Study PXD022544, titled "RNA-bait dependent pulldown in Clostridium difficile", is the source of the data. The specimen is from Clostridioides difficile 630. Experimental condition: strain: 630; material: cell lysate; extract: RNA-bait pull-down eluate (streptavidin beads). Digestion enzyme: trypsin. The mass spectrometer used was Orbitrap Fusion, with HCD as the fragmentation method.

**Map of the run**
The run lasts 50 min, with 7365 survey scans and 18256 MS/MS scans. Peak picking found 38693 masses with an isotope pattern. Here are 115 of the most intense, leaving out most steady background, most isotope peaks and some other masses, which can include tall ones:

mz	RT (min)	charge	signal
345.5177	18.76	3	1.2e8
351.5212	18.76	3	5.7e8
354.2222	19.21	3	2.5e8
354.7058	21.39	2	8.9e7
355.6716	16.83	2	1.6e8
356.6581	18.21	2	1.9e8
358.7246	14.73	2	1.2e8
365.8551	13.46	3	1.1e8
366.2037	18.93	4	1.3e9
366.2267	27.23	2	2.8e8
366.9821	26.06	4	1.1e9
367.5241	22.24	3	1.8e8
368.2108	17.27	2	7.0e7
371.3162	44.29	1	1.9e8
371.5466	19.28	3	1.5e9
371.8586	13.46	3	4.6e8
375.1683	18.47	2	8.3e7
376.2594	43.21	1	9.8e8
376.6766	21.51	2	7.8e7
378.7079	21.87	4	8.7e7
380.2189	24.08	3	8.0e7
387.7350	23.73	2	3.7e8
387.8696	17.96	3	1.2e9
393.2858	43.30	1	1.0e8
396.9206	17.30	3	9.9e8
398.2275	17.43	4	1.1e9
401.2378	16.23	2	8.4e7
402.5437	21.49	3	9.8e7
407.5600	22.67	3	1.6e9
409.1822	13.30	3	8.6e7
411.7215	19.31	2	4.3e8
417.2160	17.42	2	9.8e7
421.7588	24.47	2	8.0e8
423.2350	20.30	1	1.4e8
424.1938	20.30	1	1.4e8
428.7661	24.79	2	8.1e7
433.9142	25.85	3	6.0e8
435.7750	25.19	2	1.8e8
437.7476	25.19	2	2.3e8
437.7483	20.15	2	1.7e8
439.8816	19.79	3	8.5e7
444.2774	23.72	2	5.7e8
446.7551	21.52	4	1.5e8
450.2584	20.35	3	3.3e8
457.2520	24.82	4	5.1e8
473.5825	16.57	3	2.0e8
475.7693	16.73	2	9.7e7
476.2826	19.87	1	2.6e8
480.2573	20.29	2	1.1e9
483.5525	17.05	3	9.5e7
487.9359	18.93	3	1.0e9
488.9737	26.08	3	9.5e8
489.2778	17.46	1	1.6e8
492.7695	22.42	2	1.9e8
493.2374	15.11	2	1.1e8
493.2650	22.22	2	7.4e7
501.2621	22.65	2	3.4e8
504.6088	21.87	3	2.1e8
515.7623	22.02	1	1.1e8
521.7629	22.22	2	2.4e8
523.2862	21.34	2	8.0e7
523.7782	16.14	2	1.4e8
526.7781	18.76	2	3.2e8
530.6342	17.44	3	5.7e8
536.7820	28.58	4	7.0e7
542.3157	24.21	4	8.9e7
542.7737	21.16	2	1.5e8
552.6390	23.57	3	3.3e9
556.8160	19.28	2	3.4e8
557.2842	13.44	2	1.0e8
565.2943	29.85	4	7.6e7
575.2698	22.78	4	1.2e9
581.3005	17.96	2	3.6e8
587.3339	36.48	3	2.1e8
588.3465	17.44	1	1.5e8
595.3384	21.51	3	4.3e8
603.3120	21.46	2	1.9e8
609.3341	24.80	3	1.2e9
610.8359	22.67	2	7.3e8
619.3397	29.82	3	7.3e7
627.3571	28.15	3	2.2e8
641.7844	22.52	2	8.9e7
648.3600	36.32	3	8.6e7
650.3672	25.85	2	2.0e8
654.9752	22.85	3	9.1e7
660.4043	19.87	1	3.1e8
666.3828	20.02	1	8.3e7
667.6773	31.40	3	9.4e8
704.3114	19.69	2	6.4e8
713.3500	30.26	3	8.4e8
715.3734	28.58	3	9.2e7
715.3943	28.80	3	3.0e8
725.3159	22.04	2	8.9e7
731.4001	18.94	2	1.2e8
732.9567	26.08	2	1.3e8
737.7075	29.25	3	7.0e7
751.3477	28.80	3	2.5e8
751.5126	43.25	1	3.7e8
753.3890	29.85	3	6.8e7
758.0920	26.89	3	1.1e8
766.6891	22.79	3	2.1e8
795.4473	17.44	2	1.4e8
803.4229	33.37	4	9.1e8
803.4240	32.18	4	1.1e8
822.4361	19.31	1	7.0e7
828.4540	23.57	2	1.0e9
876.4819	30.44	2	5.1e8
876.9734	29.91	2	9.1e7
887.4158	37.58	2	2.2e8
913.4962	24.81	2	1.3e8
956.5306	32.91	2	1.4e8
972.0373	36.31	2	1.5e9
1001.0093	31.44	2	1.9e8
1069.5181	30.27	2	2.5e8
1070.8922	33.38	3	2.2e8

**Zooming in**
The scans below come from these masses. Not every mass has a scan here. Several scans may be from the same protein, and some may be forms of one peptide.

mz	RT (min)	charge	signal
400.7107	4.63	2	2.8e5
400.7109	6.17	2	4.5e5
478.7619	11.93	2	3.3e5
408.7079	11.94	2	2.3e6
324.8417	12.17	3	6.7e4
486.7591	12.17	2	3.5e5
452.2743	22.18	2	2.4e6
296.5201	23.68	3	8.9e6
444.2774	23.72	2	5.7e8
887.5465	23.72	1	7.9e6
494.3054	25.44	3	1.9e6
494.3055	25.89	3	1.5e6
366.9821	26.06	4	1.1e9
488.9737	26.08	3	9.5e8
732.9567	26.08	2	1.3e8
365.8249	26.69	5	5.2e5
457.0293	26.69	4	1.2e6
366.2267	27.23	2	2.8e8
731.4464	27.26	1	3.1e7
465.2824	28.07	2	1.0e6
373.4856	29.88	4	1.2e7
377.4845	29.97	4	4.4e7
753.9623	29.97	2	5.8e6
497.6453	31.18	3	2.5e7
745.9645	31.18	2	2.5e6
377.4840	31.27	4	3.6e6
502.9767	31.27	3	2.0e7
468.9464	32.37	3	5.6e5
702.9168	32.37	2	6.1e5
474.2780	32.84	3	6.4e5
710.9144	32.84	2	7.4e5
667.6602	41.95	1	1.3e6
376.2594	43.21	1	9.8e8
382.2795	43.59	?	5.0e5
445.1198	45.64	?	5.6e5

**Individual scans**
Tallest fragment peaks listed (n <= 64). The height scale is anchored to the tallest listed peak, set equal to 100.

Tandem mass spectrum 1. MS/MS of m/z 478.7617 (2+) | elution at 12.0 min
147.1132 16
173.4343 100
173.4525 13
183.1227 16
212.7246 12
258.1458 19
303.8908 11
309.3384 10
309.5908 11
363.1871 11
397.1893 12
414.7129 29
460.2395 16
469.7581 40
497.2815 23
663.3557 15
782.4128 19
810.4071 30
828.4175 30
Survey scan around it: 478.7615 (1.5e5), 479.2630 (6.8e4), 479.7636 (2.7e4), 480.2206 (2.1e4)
Peaks accounted for:
147.1132	y1
363.1871	y3
460.2395	y4
183.1227	b1
497.2815	b4
810.4071	b7
258.1458	y2-H2O
663.3557	b6-H2O
397.1893	b7-NH3 2+
782.4128	a7
469.7581	precursor-H2O 2+
Peptide: [+26.0157]-REGKPSEK - 80%
From: Polyribonucleotide nucleotidyltransferase (pnp, Q18BI4), if the peptide is right

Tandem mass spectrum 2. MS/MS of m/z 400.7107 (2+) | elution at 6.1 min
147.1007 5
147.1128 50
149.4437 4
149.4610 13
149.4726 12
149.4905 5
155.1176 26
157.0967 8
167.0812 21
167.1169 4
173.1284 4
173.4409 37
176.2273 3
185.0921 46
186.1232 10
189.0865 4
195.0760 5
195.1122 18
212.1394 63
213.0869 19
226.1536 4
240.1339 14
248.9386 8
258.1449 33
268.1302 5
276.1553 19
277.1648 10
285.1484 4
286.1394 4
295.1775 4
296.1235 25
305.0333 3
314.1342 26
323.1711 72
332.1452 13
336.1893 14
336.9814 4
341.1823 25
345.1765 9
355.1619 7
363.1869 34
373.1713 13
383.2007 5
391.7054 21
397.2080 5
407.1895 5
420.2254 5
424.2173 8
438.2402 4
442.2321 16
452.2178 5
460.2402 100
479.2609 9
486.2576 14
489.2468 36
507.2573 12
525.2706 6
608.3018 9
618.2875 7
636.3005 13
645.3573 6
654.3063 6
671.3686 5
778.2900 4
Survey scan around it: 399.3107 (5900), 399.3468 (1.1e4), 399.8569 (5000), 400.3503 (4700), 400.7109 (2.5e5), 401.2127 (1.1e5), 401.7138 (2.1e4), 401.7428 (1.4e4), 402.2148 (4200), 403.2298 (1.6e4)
Peaks accounted for:
147.1128	y1
276.1553	y2
363.1869	y3
460.2402	y4
645.3573	y6
213.0869	b2
341.1823	b3
525.2706	b5
654.3063	b6
258.1449	y2-H2O
345.1765	y3-H2O
442.2321	y4-H2O
195.0760	b2-H2O
323.1711	b3-H2O
420.2254	b4-H2O
507.2573	b5-H2O
636.3005	b6-H2O
185.0921	a2
391.7054	precursor-H2O 2+
186.1232	int(GK)
226.1536	int(KP)
296.1235	int(PSE-H2O)
314.1342	int(PSE)
Peptide: [+26.0157]-EGKPSEK - 60%
From: Polyribonucleotide nucleotidyltransferase (pnp, Q18BI4), if the peptide is right

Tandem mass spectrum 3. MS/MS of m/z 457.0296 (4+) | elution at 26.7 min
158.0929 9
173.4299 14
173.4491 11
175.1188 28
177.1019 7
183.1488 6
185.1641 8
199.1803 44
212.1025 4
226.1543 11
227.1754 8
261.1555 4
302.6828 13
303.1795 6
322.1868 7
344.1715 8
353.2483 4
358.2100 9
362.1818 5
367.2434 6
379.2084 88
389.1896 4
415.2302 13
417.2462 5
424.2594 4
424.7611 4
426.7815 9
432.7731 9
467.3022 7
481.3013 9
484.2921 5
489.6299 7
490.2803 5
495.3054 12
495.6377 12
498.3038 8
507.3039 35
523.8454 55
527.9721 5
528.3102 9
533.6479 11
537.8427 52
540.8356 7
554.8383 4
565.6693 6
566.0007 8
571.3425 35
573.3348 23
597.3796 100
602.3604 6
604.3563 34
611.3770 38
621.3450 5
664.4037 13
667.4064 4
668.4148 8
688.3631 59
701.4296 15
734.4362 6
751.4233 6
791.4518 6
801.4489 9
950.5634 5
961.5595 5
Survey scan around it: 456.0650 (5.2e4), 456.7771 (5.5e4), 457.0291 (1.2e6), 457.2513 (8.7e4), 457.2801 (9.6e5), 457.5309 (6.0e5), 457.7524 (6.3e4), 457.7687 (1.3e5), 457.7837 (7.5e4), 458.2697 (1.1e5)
Peaks accounted for:
175.1188	y1
322.1868	y2
379.2084	y3
507.3039	y4
604.3563	y5
302.6828	y5 2+
751.4233	y6
961.5595	y8
664.4037	y11 2+
495.3054	y12 3+
533.6479	y13 3+
571.3425	y14 3+
227.1754	b2
498.3038	b4
432.7731	b7 2+
481.3013	b8 2+
537.8427	b9 2+
611.3770	b10 2+
158.0929	y1-NH3
362.1818	y3-NH3
490.2803	y4-NH3
791.4518	y13-NH3 2+
424.2594	b7-NH3 2+
199.1803	a2
226.1543	int(PK)
367.2434	int(RPI)
424.7611	b7-NH3 2+ iso1
495.6377	y12 3+ iso1
Peptide: LIDRPIRPLFPKGFR - 99%
From: Polyribonucleotide nucleotidyltransferase (pnp, Q18BI4)
Probably mixed in: M[+15.9949]QINPDKIKDVIGPGGK, charge 4, m/z 457.25; its peaks: y3 261.1555, y4 358.2100, y5 415.2302, y6 528.3102

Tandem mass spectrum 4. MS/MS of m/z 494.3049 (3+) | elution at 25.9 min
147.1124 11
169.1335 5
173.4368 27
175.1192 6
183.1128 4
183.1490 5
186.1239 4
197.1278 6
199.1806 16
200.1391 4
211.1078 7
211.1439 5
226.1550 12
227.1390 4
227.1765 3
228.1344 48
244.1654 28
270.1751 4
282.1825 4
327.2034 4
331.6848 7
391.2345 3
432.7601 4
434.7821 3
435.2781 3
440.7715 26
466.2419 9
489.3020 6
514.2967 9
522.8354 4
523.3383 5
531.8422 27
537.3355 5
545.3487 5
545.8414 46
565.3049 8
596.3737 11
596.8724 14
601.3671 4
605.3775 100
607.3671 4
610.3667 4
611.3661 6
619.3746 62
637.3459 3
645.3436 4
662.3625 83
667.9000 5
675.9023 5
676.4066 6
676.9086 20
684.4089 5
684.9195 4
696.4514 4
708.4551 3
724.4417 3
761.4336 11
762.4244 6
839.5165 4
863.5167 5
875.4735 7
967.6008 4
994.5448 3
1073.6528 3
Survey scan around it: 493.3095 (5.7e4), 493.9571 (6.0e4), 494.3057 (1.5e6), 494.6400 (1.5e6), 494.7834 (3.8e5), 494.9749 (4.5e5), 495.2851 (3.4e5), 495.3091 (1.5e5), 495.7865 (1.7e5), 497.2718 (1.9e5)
Peaks accounted for: nothing assigned
Peptide: unidentified

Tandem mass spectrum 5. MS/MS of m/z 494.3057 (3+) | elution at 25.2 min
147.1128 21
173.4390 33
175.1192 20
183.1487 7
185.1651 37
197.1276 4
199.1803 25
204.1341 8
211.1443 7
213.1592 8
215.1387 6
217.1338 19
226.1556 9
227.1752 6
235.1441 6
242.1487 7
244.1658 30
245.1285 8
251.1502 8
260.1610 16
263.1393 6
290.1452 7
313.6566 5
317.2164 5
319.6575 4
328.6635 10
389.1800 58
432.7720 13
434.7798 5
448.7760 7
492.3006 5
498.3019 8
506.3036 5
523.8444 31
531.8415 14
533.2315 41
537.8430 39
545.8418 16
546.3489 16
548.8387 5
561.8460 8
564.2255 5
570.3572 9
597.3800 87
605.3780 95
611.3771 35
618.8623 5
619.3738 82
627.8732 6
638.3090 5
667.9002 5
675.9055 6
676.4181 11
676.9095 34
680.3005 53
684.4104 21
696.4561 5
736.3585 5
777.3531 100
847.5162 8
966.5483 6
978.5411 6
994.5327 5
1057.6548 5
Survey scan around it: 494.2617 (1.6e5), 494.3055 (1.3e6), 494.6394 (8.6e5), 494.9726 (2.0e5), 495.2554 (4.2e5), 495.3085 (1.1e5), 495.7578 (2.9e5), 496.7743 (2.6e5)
Peaks accounted for:
147.1128	y1
260.1610	y2
492.3006	y8 2+
570.3572	y9 2+
627.8732	y10 2+
684.4104	y11 2+
227.1752	b2
498.3019	b4
432.7720	b7 2+
537.8430	b9 2+
611.3771	b10 2+
667.9002	b11 2+
242.1487	y2-H2O
561.8460	y9-NH3 2+
618.8623	y10-H2O 2+
675.9055	y11-NH3 2+
847.5162	b7-NH3
1057.6548	b9-NH3
199.1803	a2
Peptide: LIDRPIRPLFP[+15.9949]K - 50%; or LIDRPIRP[+15.9949]LFPK - 25%
From: Polyribonucleotide nucleotidyltransferase (pnp, Q18BI4), if the peptide is right

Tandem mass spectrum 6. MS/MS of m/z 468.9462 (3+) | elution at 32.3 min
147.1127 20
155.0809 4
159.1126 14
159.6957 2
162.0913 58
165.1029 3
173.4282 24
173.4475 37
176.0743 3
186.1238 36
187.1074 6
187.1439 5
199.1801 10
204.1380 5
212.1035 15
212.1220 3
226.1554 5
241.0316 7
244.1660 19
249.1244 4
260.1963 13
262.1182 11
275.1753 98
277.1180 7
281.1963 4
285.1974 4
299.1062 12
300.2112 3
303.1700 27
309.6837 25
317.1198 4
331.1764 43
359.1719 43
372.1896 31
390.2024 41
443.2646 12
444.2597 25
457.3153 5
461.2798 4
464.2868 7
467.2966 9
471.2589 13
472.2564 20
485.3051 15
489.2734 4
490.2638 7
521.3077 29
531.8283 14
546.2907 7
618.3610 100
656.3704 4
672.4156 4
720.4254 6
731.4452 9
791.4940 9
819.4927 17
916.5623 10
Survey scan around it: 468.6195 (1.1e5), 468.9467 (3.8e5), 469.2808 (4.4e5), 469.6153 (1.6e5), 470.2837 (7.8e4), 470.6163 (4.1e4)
Peaks accounted for:
147.1127	y1
260.1963	y2
204.1380	y3 2+
464.2868	y4
521.3077	y5
618.3610	y6
309.6837	y6 2+
731.4452	y7
916.5623	y9
303.1700	b2
390.2024	b3
489.2734	b4
546.2907	b5
372.1896	b3-H2O
471.2589	b4-H2O
656.3704	b6-H2O
275.1753	a2
155.0809	int(PG)
159.1126	int(SV-CO)
186.1238	int(GK)
187.1074	int(SV)
212.1035	int(PGG)
262.1182	int(GGF)
359.1719	int(PGGF)
472.2564	int(PGGFL)
Peptide: [+26.0157]-LYSVGKIPGGFLK - 90%
From: Polyribonucleotide nucleotidyltransferase (pnp, Q18BI4)

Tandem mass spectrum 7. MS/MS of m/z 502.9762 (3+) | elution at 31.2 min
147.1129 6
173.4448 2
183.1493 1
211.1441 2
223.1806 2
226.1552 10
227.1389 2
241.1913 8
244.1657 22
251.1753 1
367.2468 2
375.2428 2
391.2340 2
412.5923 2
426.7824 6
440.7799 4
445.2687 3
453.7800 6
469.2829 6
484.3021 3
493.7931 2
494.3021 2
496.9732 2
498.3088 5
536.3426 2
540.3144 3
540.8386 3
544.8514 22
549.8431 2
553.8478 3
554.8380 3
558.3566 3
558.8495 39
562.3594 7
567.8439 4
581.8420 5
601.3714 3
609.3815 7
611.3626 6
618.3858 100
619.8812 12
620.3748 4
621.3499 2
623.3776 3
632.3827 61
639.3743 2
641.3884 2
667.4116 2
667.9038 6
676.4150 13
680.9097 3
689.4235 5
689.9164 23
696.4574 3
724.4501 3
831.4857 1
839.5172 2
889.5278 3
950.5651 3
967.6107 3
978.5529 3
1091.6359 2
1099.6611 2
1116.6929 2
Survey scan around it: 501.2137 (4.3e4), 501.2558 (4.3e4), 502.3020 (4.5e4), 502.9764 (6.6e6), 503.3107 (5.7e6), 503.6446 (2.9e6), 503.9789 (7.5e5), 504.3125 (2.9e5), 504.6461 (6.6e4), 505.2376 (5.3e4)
Peaks accounted for:
147.1129	y1
244.1657	y2
391.2340	y3
601.3714	y5
967.6107	y8
562.3594	y9 2+
375.2428	y9 3+
676.4150	y11 2+
540.3144	b4
453.7800	b7 2+
1116.6929	b9
558.8495	b9 2+
632.3827	b10 2+
680.9097	b11 2+
226.1552	y2-H2O
227.1389	y2-NH3
553.8478	y9-NH3 2+
611.3626	y10-NH3 2+
667.4116	y11-H2O 2+
667.9038	y11-NH3 2+
251.1753	b2-H2O
889.5278	b7-NH3
445.2687	b7-NH3 2+
493.7931	b8-NH3 2+
1099.6611	b9-NH3
549.8431	b9-H2O 2+
623.3776	b10-H2O 2+
241.1913	a2
496.9732	precursor-H2O 3+
183.1493	int(PI-CO)
211.1441	int(PI)
367.2468	int(RPI)
724.4501	int(PIRPLF)
Peptide: [+42.0106]-LIDRPIRPLFPK - 80%
From: Polyribonucleotide nucleotidyltransferase (pnp, Q18BI4), if the peptide is right

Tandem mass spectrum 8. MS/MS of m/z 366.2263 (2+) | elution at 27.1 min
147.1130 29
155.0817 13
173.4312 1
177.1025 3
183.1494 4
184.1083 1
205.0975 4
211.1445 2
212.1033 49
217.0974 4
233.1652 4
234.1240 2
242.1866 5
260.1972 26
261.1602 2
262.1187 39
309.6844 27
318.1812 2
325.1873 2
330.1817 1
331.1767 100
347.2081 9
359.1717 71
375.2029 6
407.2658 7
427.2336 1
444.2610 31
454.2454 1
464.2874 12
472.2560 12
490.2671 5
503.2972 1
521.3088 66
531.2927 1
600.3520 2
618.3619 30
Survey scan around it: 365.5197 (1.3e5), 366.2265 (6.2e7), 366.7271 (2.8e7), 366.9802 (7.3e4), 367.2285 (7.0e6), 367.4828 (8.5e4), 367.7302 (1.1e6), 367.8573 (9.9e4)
Compared with scan 6, this peptide measures about 673.38 Da lighter. Shared peaks include that scan's y1, y2, y4, y5, y6 and y6 2+.
Peaks accounted for:
147.1130	y1
260.1972	y2
407.2658	y3
464.2874	y4
521.3088	y5
261.1602	y5 2+
618.3619	y6
309.6844	y6 2+
211.1445	b2
325.1873	b4
472.2560	b5
242.1866	y2-H2O
454.2454	b5-H2O
183.1494	a2
444.2610	a5
212.1033	int(PGG)
262.1187	int(GGF)
318.1812	int(GFL)
359.1717	int(PGGF)
375.2029	int(GGFL)
Peptide: IPGGFLK - 99%
From: Polyribonucleotide nucleotidyltransferase (pnp, Q18BI4)

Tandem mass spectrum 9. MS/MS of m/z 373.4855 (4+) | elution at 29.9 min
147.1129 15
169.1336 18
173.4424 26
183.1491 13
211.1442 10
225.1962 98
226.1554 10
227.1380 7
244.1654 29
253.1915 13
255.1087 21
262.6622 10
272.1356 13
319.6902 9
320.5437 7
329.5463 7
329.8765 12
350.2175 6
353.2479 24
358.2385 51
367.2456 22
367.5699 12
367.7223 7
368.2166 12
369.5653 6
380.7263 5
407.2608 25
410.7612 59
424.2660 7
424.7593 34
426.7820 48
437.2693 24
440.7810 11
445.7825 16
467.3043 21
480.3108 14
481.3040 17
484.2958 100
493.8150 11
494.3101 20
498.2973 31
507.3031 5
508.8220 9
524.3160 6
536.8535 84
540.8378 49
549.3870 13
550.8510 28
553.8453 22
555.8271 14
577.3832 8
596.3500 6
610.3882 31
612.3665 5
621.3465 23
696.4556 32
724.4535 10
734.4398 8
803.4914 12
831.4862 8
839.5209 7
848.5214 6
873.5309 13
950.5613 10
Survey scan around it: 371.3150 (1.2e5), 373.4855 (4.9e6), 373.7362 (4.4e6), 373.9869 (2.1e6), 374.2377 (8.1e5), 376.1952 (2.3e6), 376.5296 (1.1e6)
Peaks accounted for:
147.1129	y1
244.1654	y2
253.1915	b2
368.2166	b3
524.3160	b4
262.6622	b4 2+
445.7825	b7 2+
494.3101	b8 2+
329.8765	b8 3+
550.8510	b9 2+
367.5699	b9 3+
226.1554	y2-H2O
227.1380	y2-NH3
553.8453	y9-NH3 2+
873.5309	b7-NH3
437.2693	b7-NH3 2+
225.1962	a2
367.2456	int(RPI)
577.3832	int(PIRPL)
724.4535	int(PIRPLF)
Peptide: [+26.0157]-LIDRPIRPLFPK - 70%
From: Polyribonucleotide nucleotidyltransferase (pnp, Q18BI4), if the peptide is right

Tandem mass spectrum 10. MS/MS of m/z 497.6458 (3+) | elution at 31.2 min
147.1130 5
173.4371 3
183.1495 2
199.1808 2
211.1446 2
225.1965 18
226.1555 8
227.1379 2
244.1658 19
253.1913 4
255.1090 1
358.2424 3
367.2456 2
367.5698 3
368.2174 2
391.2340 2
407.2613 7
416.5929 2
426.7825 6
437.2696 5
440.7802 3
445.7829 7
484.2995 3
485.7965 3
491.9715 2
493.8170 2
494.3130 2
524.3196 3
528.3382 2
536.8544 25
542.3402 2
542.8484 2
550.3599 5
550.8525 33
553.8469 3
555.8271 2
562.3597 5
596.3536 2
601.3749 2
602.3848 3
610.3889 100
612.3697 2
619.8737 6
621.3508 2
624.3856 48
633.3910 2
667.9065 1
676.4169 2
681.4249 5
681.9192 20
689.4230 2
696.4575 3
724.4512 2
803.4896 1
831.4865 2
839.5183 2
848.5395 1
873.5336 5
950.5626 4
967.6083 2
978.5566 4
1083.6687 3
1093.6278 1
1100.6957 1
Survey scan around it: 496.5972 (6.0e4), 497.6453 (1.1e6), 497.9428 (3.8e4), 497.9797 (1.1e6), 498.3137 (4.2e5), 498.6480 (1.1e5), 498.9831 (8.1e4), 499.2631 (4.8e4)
Peaks accounted for:
147.1130	y1
244.1658	y2
391.2340	y3
601.3749	y5
967.6083	y8
562.3597	y9 2+
619.8737	y10 2+
676.4169	y11 2+
253.1913	b2
368.2174	b3
524.3196	b4
445.7829	b7 2+
494.3130	b8 2+
1100.6957	b9
550.8525	b9 2+
624.3856	b10 2+
226.1555	y2-H2O
227.1379	y2-NH3
553.8469	y9-NH3 2+
667.9065	y11-NH3 2+
873.5336	b7-NH3
437.2696	b7-NH3 2+
485.7965	b8-NH3 2+
1083.6687	b9-NH3
542.3402	b9-NH3 2+
225.1965	a2
491.9715	precursor-NH3 3+
183.1495	int(PI-CO)
211.1446	int(PI)
367.2456	int(RPI)
724.4512	int(PIRPLF)
Peptide: [+26.0157]-LIDRPIRPLFPK - 75%
From: Polyribonucleotide nucleotidyltransferase (pnp, Q18BI4), if the peptide is right

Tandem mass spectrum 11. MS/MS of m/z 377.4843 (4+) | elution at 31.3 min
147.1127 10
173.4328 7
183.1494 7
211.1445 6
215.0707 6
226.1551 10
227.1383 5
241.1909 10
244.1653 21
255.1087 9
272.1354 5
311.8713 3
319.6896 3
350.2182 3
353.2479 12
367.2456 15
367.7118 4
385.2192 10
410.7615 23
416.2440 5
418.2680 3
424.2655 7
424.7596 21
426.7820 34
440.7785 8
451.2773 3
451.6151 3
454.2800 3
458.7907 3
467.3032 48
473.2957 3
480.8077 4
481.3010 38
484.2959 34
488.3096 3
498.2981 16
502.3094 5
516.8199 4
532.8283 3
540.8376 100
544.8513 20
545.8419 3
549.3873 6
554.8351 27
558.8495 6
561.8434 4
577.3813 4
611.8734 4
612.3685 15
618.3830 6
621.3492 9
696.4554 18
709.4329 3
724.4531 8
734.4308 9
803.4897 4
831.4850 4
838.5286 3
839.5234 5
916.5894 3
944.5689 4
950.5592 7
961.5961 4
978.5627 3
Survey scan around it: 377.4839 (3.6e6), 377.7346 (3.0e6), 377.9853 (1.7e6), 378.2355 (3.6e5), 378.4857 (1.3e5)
Peaks accounted for:
147.1127	y1
244.1653	y2
451.2773	y11 3+
502.3094	b8 2+
558.8495	b9 2+
454.2800	b11 3+
226.1551	y2-H2O
227.1383	y2-NH3
241.1909	a2
451.6151	y11 3+ iso1
Peptide: [+42.0106]-LIDRPIRPLFPK - 30%
From: Polyribonucleotide nucleotidyltransferase (pnp, Q18BI4), if the peptide is right

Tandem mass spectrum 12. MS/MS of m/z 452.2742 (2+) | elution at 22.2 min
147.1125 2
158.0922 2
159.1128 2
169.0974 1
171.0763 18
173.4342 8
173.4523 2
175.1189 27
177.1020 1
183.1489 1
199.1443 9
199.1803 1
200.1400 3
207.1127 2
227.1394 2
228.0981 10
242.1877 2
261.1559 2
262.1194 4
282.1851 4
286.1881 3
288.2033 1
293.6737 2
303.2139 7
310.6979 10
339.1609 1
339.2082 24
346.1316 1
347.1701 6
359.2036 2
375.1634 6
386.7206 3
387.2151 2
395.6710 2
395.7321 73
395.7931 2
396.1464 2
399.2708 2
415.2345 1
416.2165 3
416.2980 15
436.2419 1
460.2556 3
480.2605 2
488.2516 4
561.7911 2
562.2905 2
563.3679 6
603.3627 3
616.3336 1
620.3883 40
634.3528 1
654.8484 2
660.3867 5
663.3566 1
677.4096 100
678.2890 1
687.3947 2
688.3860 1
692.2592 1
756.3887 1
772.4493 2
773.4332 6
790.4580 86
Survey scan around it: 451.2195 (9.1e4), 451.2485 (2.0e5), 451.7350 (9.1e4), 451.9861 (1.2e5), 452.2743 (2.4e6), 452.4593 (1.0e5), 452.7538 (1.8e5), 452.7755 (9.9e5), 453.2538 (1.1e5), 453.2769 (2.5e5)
Peaks accounted for:
175.1189	y1
303.2139	y2
416.2980	y3
563.3679	y4
282.1851	y4 2+
620.3883	y5
310.6979	y5 2+
677.4096	y6
339.2082	y6 2+
790.4580	y7
395.7321	y7 2+
227.1394	b2
488.2516	b5
158.0922	y1-NH3
286.1881	y2-NH3
399.2708	y3-NH3
603.3627	y5-NH3
660.3867	y6-NH3
773.4332	y7-NH3
387.2151	y7-NH3 2+
199.1443	a2
460.2556	a5
171.0763	int(P[+15.9949]G)
228.0981	int(P[+15.9949]GG)
242.1877	int(LK)
262.1194	int(GGF)
375.1634	int(P[+15.9949]GGF)
Peptide: IP[+15.9949]GGFLKR - 90%
From: Polyribonucleotide nucleotidyltransferase (pnp, Q18BI4)

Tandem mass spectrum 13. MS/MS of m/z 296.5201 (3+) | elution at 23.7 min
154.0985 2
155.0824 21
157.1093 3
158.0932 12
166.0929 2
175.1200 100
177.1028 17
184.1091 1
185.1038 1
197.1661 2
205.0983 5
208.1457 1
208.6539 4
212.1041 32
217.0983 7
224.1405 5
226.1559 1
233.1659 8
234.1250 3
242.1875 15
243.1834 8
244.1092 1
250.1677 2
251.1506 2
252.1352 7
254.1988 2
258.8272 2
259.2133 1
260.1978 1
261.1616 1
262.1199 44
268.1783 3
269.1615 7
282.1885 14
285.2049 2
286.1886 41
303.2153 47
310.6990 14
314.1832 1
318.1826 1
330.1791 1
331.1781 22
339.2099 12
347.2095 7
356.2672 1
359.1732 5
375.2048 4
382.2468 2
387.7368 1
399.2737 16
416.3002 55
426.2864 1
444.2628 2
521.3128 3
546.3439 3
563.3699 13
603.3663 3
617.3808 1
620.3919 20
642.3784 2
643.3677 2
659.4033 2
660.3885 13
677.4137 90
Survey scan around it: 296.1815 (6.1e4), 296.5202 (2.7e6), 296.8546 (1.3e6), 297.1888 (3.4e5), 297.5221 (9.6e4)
Compared with scan 12, this peptide measures about 16.00 Da lighter. Shared peaks include that scan's y2, y3, y4, y4 2+, y5, y5 2+, y6 and y6 2+. Shifted by that mass, divided by the ion's charge: that scan's y7 2+ to 387.7368.
Peaks accounted for:
175.1200	y1
303.2153	y2
416.3002	y3
208.6539	y3 2+
563.3699	y4
282.1885	y4 2+
620.3919	y5
310.6990	y5 2+
677.4137	y6
339.2099	y6 2+
387.7368	y7 2+
258.8272	y7 3+
157.1093	y1-H2O
158.0932	y1-NH3
285.2049	y2-H2O
286.1886	y2-NH3
399.2737	y3-NH3
546.3439	y4-NH3
603.3663	y5-NH3
660.3885	y6-NH3
155.0824	int(PG)
177.1028	int(GF-CO)
205.0983	int(GF)
212.1041	int(PGG)
233.1659	int(FL-CO)
242.1875	int(LK)
261.1616	int(FL)
262.1199	int(GGF)
318.1826	int(GFL)
359.1732	int(PGGF)
375.2048	int(GGFL)
Peptide: IPGGFLKR - 99%
From: Polyribonucleotide nucleotidyltransferase (pnp, Q18BI4)

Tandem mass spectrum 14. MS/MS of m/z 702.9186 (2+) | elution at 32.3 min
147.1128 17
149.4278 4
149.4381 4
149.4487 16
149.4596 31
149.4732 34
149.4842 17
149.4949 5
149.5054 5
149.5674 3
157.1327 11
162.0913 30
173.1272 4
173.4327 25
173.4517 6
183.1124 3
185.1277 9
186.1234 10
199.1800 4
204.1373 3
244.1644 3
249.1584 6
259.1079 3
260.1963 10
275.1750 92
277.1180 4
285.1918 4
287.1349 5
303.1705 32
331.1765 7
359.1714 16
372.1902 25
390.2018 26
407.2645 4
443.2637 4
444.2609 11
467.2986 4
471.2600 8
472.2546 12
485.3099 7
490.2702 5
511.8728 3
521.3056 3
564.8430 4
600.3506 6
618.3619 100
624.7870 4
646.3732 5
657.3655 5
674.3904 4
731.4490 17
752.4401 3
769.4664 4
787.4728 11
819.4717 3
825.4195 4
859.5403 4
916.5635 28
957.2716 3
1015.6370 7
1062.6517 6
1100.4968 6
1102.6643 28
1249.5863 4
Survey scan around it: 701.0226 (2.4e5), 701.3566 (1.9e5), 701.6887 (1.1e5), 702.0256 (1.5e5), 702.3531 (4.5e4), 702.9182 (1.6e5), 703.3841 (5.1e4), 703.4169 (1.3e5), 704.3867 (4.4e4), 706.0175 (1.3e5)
Same neutral mass as scan 6, in a different charge state and at about the same time. The peaks in common include that scan's b2, b3, y1, y2, y5, y6, y7 and y9.
Peaks accounted for:
147.1128	y1
260.1963	y2
407.2645	y3
521.3056	y5
618.3619	y6
731.4490	y7
859.5403	y8
916.5635	y9
1015.6370	y10
1102.6643	y11
303.1705	b2
390.2018	b3
674.3904	b6
787.4728	b7
372.1902	b3-H2O
471.2600	b4-H2O
657.3655	b6-NH3
769.4664	b7-H2O
275.1750	a2
186.1234	int(GK)
285.1918	int(VGK)
359.1714	int(PGGF)
472.2546	int(PGGFL)
Peptide: [+26.0157]-LYSVGKIPGGFLK - 75%
From: Polyribonucleotide nucleotidyltransferase (pnp, Q18BI4), if the peptide is right

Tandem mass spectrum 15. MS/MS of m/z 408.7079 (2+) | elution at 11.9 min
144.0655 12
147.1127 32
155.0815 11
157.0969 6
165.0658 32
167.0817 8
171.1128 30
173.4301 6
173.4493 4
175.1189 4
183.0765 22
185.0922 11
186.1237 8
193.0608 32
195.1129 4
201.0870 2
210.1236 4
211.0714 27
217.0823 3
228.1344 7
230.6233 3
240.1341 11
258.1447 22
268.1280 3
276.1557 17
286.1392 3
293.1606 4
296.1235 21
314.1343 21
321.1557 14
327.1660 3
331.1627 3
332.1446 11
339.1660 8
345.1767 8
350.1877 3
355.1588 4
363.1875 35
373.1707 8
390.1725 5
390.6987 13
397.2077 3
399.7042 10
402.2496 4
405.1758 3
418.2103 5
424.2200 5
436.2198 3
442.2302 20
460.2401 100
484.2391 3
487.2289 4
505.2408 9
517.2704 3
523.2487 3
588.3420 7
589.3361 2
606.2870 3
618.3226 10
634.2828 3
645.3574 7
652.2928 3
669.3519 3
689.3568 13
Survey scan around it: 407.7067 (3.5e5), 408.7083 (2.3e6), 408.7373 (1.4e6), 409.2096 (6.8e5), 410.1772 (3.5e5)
Peaks accounted for:
147.1127	y1
276.1557	y2
363.1875	y3
460.2401	y4
230.6233	y4 2+
645.3574	y6
258.1447	y2-H2O
345.1767	y3-H2O
442.2302	y4-H2O
211.0714	b2-H2O
339.1660	b3-H2O
436.2198	b4-H2O
523.2487	b5-H2O
652.2928	b6-H2O
144.0655	a1
201.0870	a2
399.7042	precursor-H2O 2+
157.0969	int(PS-CO)
167.0817	int(PS-H2O)
185.0922	int(PS)
186.1237	int(GK)
217.0823	int(SE)
296.1235	int(PSE-H2O)
314.1343	int(PSE)
Peptide: [+42.0106]-EGKPSEK - 90%
From: Polyribonucleotide nucleotidyltransferase (pnp, Q18BI4)

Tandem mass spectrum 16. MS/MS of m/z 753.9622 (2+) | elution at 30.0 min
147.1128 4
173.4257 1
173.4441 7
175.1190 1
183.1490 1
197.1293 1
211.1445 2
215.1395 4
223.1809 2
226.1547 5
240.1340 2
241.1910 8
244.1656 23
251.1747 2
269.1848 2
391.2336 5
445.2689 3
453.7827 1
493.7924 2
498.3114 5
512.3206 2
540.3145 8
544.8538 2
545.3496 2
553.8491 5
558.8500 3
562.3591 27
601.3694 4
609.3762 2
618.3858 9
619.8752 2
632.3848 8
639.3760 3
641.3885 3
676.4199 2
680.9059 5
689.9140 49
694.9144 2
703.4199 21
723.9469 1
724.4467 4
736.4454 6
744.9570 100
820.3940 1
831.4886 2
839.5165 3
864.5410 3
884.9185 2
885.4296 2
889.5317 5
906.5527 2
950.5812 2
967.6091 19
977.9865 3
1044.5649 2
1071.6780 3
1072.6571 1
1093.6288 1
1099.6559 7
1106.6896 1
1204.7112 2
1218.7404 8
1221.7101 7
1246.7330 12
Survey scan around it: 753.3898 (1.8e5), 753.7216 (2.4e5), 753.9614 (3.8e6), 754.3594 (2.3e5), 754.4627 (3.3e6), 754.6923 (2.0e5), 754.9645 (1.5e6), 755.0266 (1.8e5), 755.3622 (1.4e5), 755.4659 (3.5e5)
Peaks accounted for:
147.1128	y1
244.1656	y2
391.2336	y3
601.3694	y5
967.6091	y8
562.3591	y9 2+
619.8752	y10 2+
676.4199	y11 2+
269.1848	b2
540.3145	b4
906.5527	b7
453.7827	b7 2+
558.8500	b9 2+
632.3848	b10 2+
680.9059	b11 2+
226.1547	y2-H2O
950.5812	y8-NH3
1106.6896	y9-NH3
553.8491	y9-NH3 2+
1221.7101	y10-NH3
251.1747	b2-H2O
889.5317	b7-NH3
445.2689	b7-NH3 2+
493.7924	b8-NH3 2+
1099.6559	b9-NH3
1246.7330	b10-NH3
241.1910	a2
512.3206	a4
744.9570	precursor-H2O 2+
183.1490	int(PI-CO)
211.1445	int(PI)
724.4467	int(PIRPLF)
Peptide: [+42.0106]-LIDRPIRPLFPK - 75%
From: Polyribonucleotide nucleotidyltransferase (pnp, Q18BI4), if the peptide is right

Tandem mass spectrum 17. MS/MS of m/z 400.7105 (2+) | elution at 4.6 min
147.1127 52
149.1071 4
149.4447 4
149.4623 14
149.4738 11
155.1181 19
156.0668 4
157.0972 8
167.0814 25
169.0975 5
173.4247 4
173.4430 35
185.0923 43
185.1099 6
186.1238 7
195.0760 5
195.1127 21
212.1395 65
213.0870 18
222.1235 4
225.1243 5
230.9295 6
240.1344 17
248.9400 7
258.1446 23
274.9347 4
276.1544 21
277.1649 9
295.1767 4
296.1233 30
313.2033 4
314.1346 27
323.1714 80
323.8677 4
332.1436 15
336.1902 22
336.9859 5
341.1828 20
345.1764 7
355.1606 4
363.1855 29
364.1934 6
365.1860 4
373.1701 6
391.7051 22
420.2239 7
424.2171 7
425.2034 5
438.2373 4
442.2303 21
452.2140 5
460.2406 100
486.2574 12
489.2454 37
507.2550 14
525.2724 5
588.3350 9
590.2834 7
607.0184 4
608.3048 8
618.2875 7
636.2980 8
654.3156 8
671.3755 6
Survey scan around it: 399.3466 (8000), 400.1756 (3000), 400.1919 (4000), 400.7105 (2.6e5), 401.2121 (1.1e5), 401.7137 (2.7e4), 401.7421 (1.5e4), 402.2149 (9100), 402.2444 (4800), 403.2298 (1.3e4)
Peaks accounted for: nothing assigned
Peptide: not identified

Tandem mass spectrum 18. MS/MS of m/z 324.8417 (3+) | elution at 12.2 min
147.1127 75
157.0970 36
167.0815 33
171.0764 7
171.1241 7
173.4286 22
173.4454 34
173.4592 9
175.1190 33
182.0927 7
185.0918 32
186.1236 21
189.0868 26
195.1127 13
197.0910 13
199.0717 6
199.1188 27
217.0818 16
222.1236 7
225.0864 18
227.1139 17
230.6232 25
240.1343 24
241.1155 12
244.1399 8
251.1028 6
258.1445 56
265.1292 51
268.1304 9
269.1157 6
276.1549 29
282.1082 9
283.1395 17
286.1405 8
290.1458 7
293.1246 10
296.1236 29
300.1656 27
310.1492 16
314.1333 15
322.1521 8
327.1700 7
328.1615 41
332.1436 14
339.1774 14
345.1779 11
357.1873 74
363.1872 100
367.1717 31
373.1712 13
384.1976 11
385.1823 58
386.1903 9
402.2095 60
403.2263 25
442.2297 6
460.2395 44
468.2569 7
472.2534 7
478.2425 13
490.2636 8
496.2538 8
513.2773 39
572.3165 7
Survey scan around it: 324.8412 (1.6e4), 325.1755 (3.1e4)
Compared with scan 15, the neutral mass is about 156.10 Da heavier. Shared peaks include that scan's y1, y2, y3, y4 and y4 2+.
Peaks accounted for:
147.1127	y1
276.1549	y2
363.1872	y3
460.2395	y4
230.6232	y4 2+
199.1188	b1
328.1615	b2
385.1823	b3
513.2773	b4
258.1445	y2-H2O
345.1779	y3-H2O
442.2297	y4-H2O
310.1492	b2-H2O
367.1717	b3-H2O
496.2538	b4-NH3
171.1241	a1
300.1656	a2
357.1873	a3
157.0970	int(PS-CO)
167.0815	int(PS-H2O)
185.0918	int(PS)
186.1236	int(GK)
189.0868	int(SE-CO)
199.0717	int(SE-H2O)
217.0818	int(SE)
296.1236	int(PSE-H2O)
314.1333	int(PSE)
Peptide: [+42.0106]-REGKPSEK - 90%
From: Polyribonucleotide nucleotidyltransferase (pnp, Q18BI4)

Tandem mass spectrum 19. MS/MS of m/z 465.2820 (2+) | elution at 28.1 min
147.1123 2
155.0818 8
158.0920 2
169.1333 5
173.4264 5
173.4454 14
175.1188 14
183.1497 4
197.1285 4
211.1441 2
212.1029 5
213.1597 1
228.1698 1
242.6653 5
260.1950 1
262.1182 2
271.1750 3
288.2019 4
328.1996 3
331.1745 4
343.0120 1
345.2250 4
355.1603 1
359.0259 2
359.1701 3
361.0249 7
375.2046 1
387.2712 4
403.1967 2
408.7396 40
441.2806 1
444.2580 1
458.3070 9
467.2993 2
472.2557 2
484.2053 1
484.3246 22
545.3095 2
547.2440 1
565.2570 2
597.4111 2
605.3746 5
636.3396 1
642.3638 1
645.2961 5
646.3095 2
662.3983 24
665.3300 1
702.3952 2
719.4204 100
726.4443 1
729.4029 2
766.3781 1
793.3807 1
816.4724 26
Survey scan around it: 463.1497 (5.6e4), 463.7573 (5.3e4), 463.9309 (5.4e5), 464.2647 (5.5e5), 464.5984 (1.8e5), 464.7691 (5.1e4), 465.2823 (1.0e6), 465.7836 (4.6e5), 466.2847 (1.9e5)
Compared with scan 13, the neutral mass is about 42.01 Da heavier. The peaks in common include that scan's y1. Shifted by that mass: that scan's y2 to 345.2250, y3 to 458.3070, y4 to 605.3746, y5 to 662.3983, y6 to 719.4204.
Peaks accounted for:
175.1188	y1
345.2250	y2
458.3070	y3
605.3746	y4
662.3983	y5
719.4204	y6
816.4724	y7
408.7396	y7 2+
211.1441	b2
472.2557	b5
158.0920	y1-NH3
328.1996	y2-NH3
441.2806	y3-NH3
702.3952	y6-NH3
183.1497	a2
444.2580	a5
155.0818	int(PG)
212.1029	int(PGG)
262.1182	int(GGF)
359.1701	int(PGGF)
375.2046	int(GGFL)
642.3638	int(PGGFLK[+42.0106])
Peptide: IPGGFLK[+42.0106]R - 90%
From: Polyribonucleotide nucleotidyltransferase (pnp, Q18BI4)

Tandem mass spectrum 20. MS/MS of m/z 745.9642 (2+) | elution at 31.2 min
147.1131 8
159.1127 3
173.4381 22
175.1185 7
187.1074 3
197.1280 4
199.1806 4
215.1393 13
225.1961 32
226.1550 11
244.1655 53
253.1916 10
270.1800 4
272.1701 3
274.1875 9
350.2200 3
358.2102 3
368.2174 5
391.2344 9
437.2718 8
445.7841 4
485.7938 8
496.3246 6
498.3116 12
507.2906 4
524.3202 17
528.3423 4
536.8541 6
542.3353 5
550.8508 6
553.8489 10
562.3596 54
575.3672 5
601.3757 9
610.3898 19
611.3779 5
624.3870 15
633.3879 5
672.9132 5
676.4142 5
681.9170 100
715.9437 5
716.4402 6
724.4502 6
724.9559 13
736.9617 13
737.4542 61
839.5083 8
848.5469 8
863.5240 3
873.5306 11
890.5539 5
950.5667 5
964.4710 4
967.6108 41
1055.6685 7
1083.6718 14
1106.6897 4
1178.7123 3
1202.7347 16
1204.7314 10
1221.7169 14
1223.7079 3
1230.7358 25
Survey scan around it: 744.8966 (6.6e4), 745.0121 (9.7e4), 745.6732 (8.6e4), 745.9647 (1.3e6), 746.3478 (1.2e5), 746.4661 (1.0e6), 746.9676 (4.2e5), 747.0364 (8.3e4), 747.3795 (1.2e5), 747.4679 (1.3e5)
Peaks accounted for:
147.1131	y1
244.1655	y2
391.2344	y3
601.3757	y5
967.6108	y8
562.3596	y9 2+
676.4142	y11 2+
253.1916	b2
368.2174	b3
524.3202	b4
890.5539	b7
445.7841	b7 2+
550.8508	b9 2+
624.3870	b10 2+
672.9132	b11 2+
226.1550	y2-H2O
1106.6897	y9-NH3
553.8489	y9-NH3 2+
1221.7169	y10-NH3
507.2906	b4-NH3
716.4402	b6-H2O
873.5306	b7-NH3
437.2718	b7-NH3 2+
485.7938	b8-NH3 2+
1083.6718	b9-NH3
542.3353	b9-NH3 2+
1230.7358	b10-NH3
225.1961	a2
496.3246	a4
736.9617	precursor-H2O 2+
737.4542	precursor-NH3 2+
358.2102	int(PLF)
724.4502	int(PIRPLF)
Peptide: [+26.0157]-LIDRPIRPLFPK - 80%
From: Polyribonucleotide nucleotidyltransferase (pnp, Q18BI4), if the peptide is right

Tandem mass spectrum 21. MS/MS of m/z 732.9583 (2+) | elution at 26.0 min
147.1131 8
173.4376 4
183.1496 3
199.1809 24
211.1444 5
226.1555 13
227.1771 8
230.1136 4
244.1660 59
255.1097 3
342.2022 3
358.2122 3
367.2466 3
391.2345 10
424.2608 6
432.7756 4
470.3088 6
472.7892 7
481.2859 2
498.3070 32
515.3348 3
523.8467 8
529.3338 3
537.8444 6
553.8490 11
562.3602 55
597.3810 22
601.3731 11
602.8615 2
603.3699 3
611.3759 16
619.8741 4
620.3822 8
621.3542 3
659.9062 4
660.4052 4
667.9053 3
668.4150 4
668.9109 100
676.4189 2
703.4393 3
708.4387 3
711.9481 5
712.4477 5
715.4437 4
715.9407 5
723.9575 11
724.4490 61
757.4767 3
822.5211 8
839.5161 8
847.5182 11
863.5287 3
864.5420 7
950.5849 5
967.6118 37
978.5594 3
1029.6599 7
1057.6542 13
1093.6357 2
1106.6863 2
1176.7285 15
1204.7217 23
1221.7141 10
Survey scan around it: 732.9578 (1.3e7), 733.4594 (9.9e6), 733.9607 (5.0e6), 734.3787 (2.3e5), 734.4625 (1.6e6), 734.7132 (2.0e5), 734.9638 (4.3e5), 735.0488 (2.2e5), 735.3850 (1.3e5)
Relative to scan 3, this peptide measures about 360.19 Da lighter. Recurring here: that scan's b2, b4, b7 2+, b9 2+ and b10 2+. Moved by the same mass: that scan's y4 to 147.1131 (y1 here), y5 to 244.1660 (y2 here), y6 to 391.2345 (y3 here), y8 to 601.3731 (y5 here).
Peaks accounted for:
147.1131	y1
244.1660	y2
391.2345	y3
601.3731	y5
757.4767	y6
967.6118	y8
562.3602	y9 2+
619.8741	y10 2+
676.4189	y11 2+
227.1771	b2
342.2022	b3
498.3070	b4
708.4387	b6
864.5420	b7
432.7756	b7 2+
537.8444	b9 2+
611.3759	b10 2+
659.9062	b11 2+
226.1555	y2-H2O
950.5849	y8-NH3
1106.6863	y9-NH3
553.8490	y9-NH3 2+
1221.7141	y10-NH3
667.9053	y11-NH3 2+
847.5182	b7-NH3
424.2608	b7-NH3 2+
472.7892	b8-NH3 2+
1057.6542	b9-NH3
529.3338	b9-NH3 2+
1204.7217	b10-NH3
602.8615	b10-NH3 2+
199.1809	a2
470.3088	a4
723.9575	precursor-H2O 2+
724.4490	precursor-NH3 2+
183.1496	int(PI-CO)
211.1444	int(PI)
358.2122	int(PLF)
367.2466	int(RPI)
660.4052	b11 2+ iso1
Peptide: LIDRPIRPLFPK - 99%
From: Polyribonucleotide nucleotidyltransferase (pnp, Q18BI4)

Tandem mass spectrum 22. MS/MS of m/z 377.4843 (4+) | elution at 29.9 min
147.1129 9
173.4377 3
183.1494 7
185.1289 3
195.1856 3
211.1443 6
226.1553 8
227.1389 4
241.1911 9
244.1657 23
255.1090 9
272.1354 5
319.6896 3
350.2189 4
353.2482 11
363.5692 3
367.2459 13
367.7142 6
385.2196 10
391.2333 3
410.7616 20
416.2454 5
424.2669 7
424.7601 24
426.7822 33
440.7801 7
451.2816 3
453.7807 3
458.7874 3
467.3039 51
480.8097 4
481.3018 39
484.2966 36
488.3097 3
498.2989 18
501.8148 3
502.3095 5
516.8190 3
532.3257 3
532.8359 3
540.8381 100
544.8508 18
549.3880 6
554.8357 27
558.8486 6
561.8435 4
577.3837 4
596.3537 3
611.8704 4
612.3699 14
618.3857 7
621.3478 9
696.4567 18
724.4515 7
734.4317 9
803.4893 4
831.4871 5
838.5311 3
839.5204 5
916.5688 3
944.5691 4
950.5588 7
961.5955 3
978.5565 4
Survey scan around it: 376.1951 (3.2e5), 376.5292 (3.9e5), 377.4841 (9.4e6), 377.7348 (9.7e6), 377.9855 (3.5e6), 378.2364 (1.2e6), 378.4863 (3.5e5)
Peaks accounted for:
147.1129	y1
244.1657	y2
391.2333	y3
451.2816	y11 3+
453.7807	b7 2+
502.3095	b8 2+
558.8486	b9 2+
226.1553	y2-H2O
227.1389	y2-NH3
241.1911	a2
Peptide: [+42.0106]-LIDRPIRPLFPK - 30%
From: Polyribonucleotide nucleotidyltransferase (pnp, Q18BI4), if the peptide is right

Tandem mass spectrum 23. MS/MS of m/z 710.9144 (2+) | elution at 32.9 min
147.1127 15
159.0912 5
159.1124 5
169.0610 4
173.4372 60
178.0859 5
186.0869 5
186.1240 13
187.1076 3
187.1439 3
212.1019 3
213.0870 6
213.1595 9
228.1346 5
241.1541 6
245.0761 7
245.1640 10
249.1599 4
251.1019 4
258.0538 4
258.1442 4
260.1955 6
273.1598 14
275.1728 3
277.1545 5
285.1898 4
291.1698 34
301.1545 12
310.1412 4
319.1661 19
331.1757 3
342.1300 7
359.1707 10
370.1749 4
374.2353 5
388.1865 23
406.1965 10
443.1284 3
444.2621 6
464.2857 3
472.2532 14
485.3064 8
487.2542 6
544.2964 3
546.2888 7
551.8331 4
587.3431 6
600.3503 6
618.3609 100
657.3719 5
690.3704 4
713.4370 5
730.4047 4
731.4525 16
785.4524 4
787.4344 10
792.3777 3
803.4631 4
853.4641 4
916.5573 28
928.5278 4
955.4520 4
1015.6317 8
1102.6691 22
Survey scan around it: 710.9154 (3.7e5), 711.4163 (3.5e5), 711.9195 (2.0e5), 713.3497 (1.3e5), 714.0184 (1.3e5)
Relative to scan 6, the neutral mass is about 16.00 Da heavier. Recurring here: scan 6's y1, y2, y4, y6, y7 and y9. Shifted by that mass: that scan's b2 to 319.1661, b3 to 406.1965.
Peaks accounted for:
147.1127	y1
260.1955	y2
464.2857	y4
618.3609	y6
731.4525	y7
916.5573	y9
1015.6317	y10
1102.6691	y11
551.8331	y11 2+
319.1661	b2
406.1965	b3
690.3704	b6
803.4631	b7
301.1545	b2-H2O
388.1865	b3-H2O
487.2542	b4-H2O
785.4524	b7-H2O
291.1698	a2
159.1124	int(SV-CO)
186.1240	int(GK)
187.1076	int(SV)
212.1019	int(PGG)
251.1019	int(YS)
285.1898	int(VGK)
359.1707	int(PGGF)
472.2532	int(PGGFL)
Peptide: [+42.0106]-LYSVGKIPGGFLK - 85%
From: Polyribonucleotide nucleotidyltransferase (pnp, Q18BI4)

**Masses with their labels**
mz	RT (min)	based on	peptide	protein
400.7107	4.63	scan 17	unknown	-
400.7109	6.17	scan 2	[+26.0157]-EGKPSEK (uncertain)	pnp, if the peptide is right
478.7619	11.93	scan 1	[+26.0157]-REGKPSEK (uncertain)	pnp, if the peptide is right
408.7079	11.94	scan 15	[+42.0106]-EGKPSEK	pnp
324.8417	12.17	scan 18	[+42.0106]-REGKPSEK	pnp
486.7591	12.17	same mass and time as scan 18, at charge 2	[+42.0106]-REGKPSEK	pnp
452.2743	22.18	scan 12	IP[+15.9949]GGFLKR	pnp
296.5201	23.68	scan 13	IPGGFLKR	pnp
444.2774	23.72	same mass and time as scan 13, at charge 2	IPGGFLKR	pnp
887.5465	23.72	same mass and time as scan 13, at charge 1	IPGGFLKR	pnp
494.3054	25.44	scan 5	LIDRPIRPLFP[+15.9949]K (only a guess)	pnp, if the peptide is right
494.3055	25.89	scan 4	unknown	-
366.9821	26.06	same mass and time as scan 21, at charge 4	LIDRPIRPLFPK	pnp
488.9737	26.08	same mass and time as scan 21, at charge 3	LIDRPIRPLFPK	pnp
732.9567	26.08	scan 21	LIDRPIRPLFPK	pnp
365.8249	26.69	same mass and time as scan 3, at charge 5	LIDRPIRPLFPKGFR	pnp
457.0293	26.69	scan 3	LIDRPIRPLFPKGFR	pnp
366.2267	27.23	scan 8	IPGGFLK	pnp
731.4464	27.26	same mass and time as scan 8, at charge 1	IPGGFLK	pnp
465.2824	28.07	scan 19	IPGGFLK[+42.0106]R	pnp
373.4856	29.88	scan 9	[+26.0157]-LIDRPIRPLFPK (uncertain)	pnp, if the peptide is right
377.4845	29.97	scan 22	[+42.0106]-LIDRPIRPLFPK (only a guess)	pnp, if the peptide is right
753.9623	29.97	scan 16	[+42.0106]-LIDRPIRPLFPK (uncertain)	pnp, if the peptide is right
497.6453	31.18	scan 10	[+26.0157]-LIDRPIRPLFPK (uncertain)	pnp, if the peptide is right
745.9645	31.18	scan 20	[+26.0157]-LIDRPIRPLFPK (uncertain)	pnp, if the peptide is right
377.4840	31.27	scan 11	[+42.0106]-LIDRPIRPLFPK (only a guess)	pnp, if the peptide is right
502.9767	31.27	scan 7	[+42.0106]-LIDRPIRPLFPK (uncertain)	pnp, if the peptide is right
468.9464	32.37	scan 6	[+26.0157]-LYSVGKIPGGFLK	pnp
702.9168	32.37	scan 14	[+26.0157]-LYSVGKIPGGFLK (uncertain)	pnp, if the peptide is right
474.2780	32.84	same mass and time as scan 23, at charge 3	[+42.0106]-LYSVGKIPGGFLK	pnp
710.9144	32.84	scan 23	[+42.0106]-LYSVGKIPGGFLK	pnp
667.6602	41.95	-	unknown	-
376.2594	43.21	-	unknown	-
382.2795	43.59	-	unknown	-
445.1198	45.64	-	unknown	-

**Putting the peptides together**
- Scans 3, 6, 8, 12, 13, 15, 18, 19, 21 and 23: 7 peptides of Polyribonucleotide nucleotidyltransferase (pnp, Q18BI4). These scans cover residues 67-87 and 94-108 of its 703 residues. Scans 1, 2, 5, 7, 9, 10, 11, 14, 16, 20 and 22 may belong here too.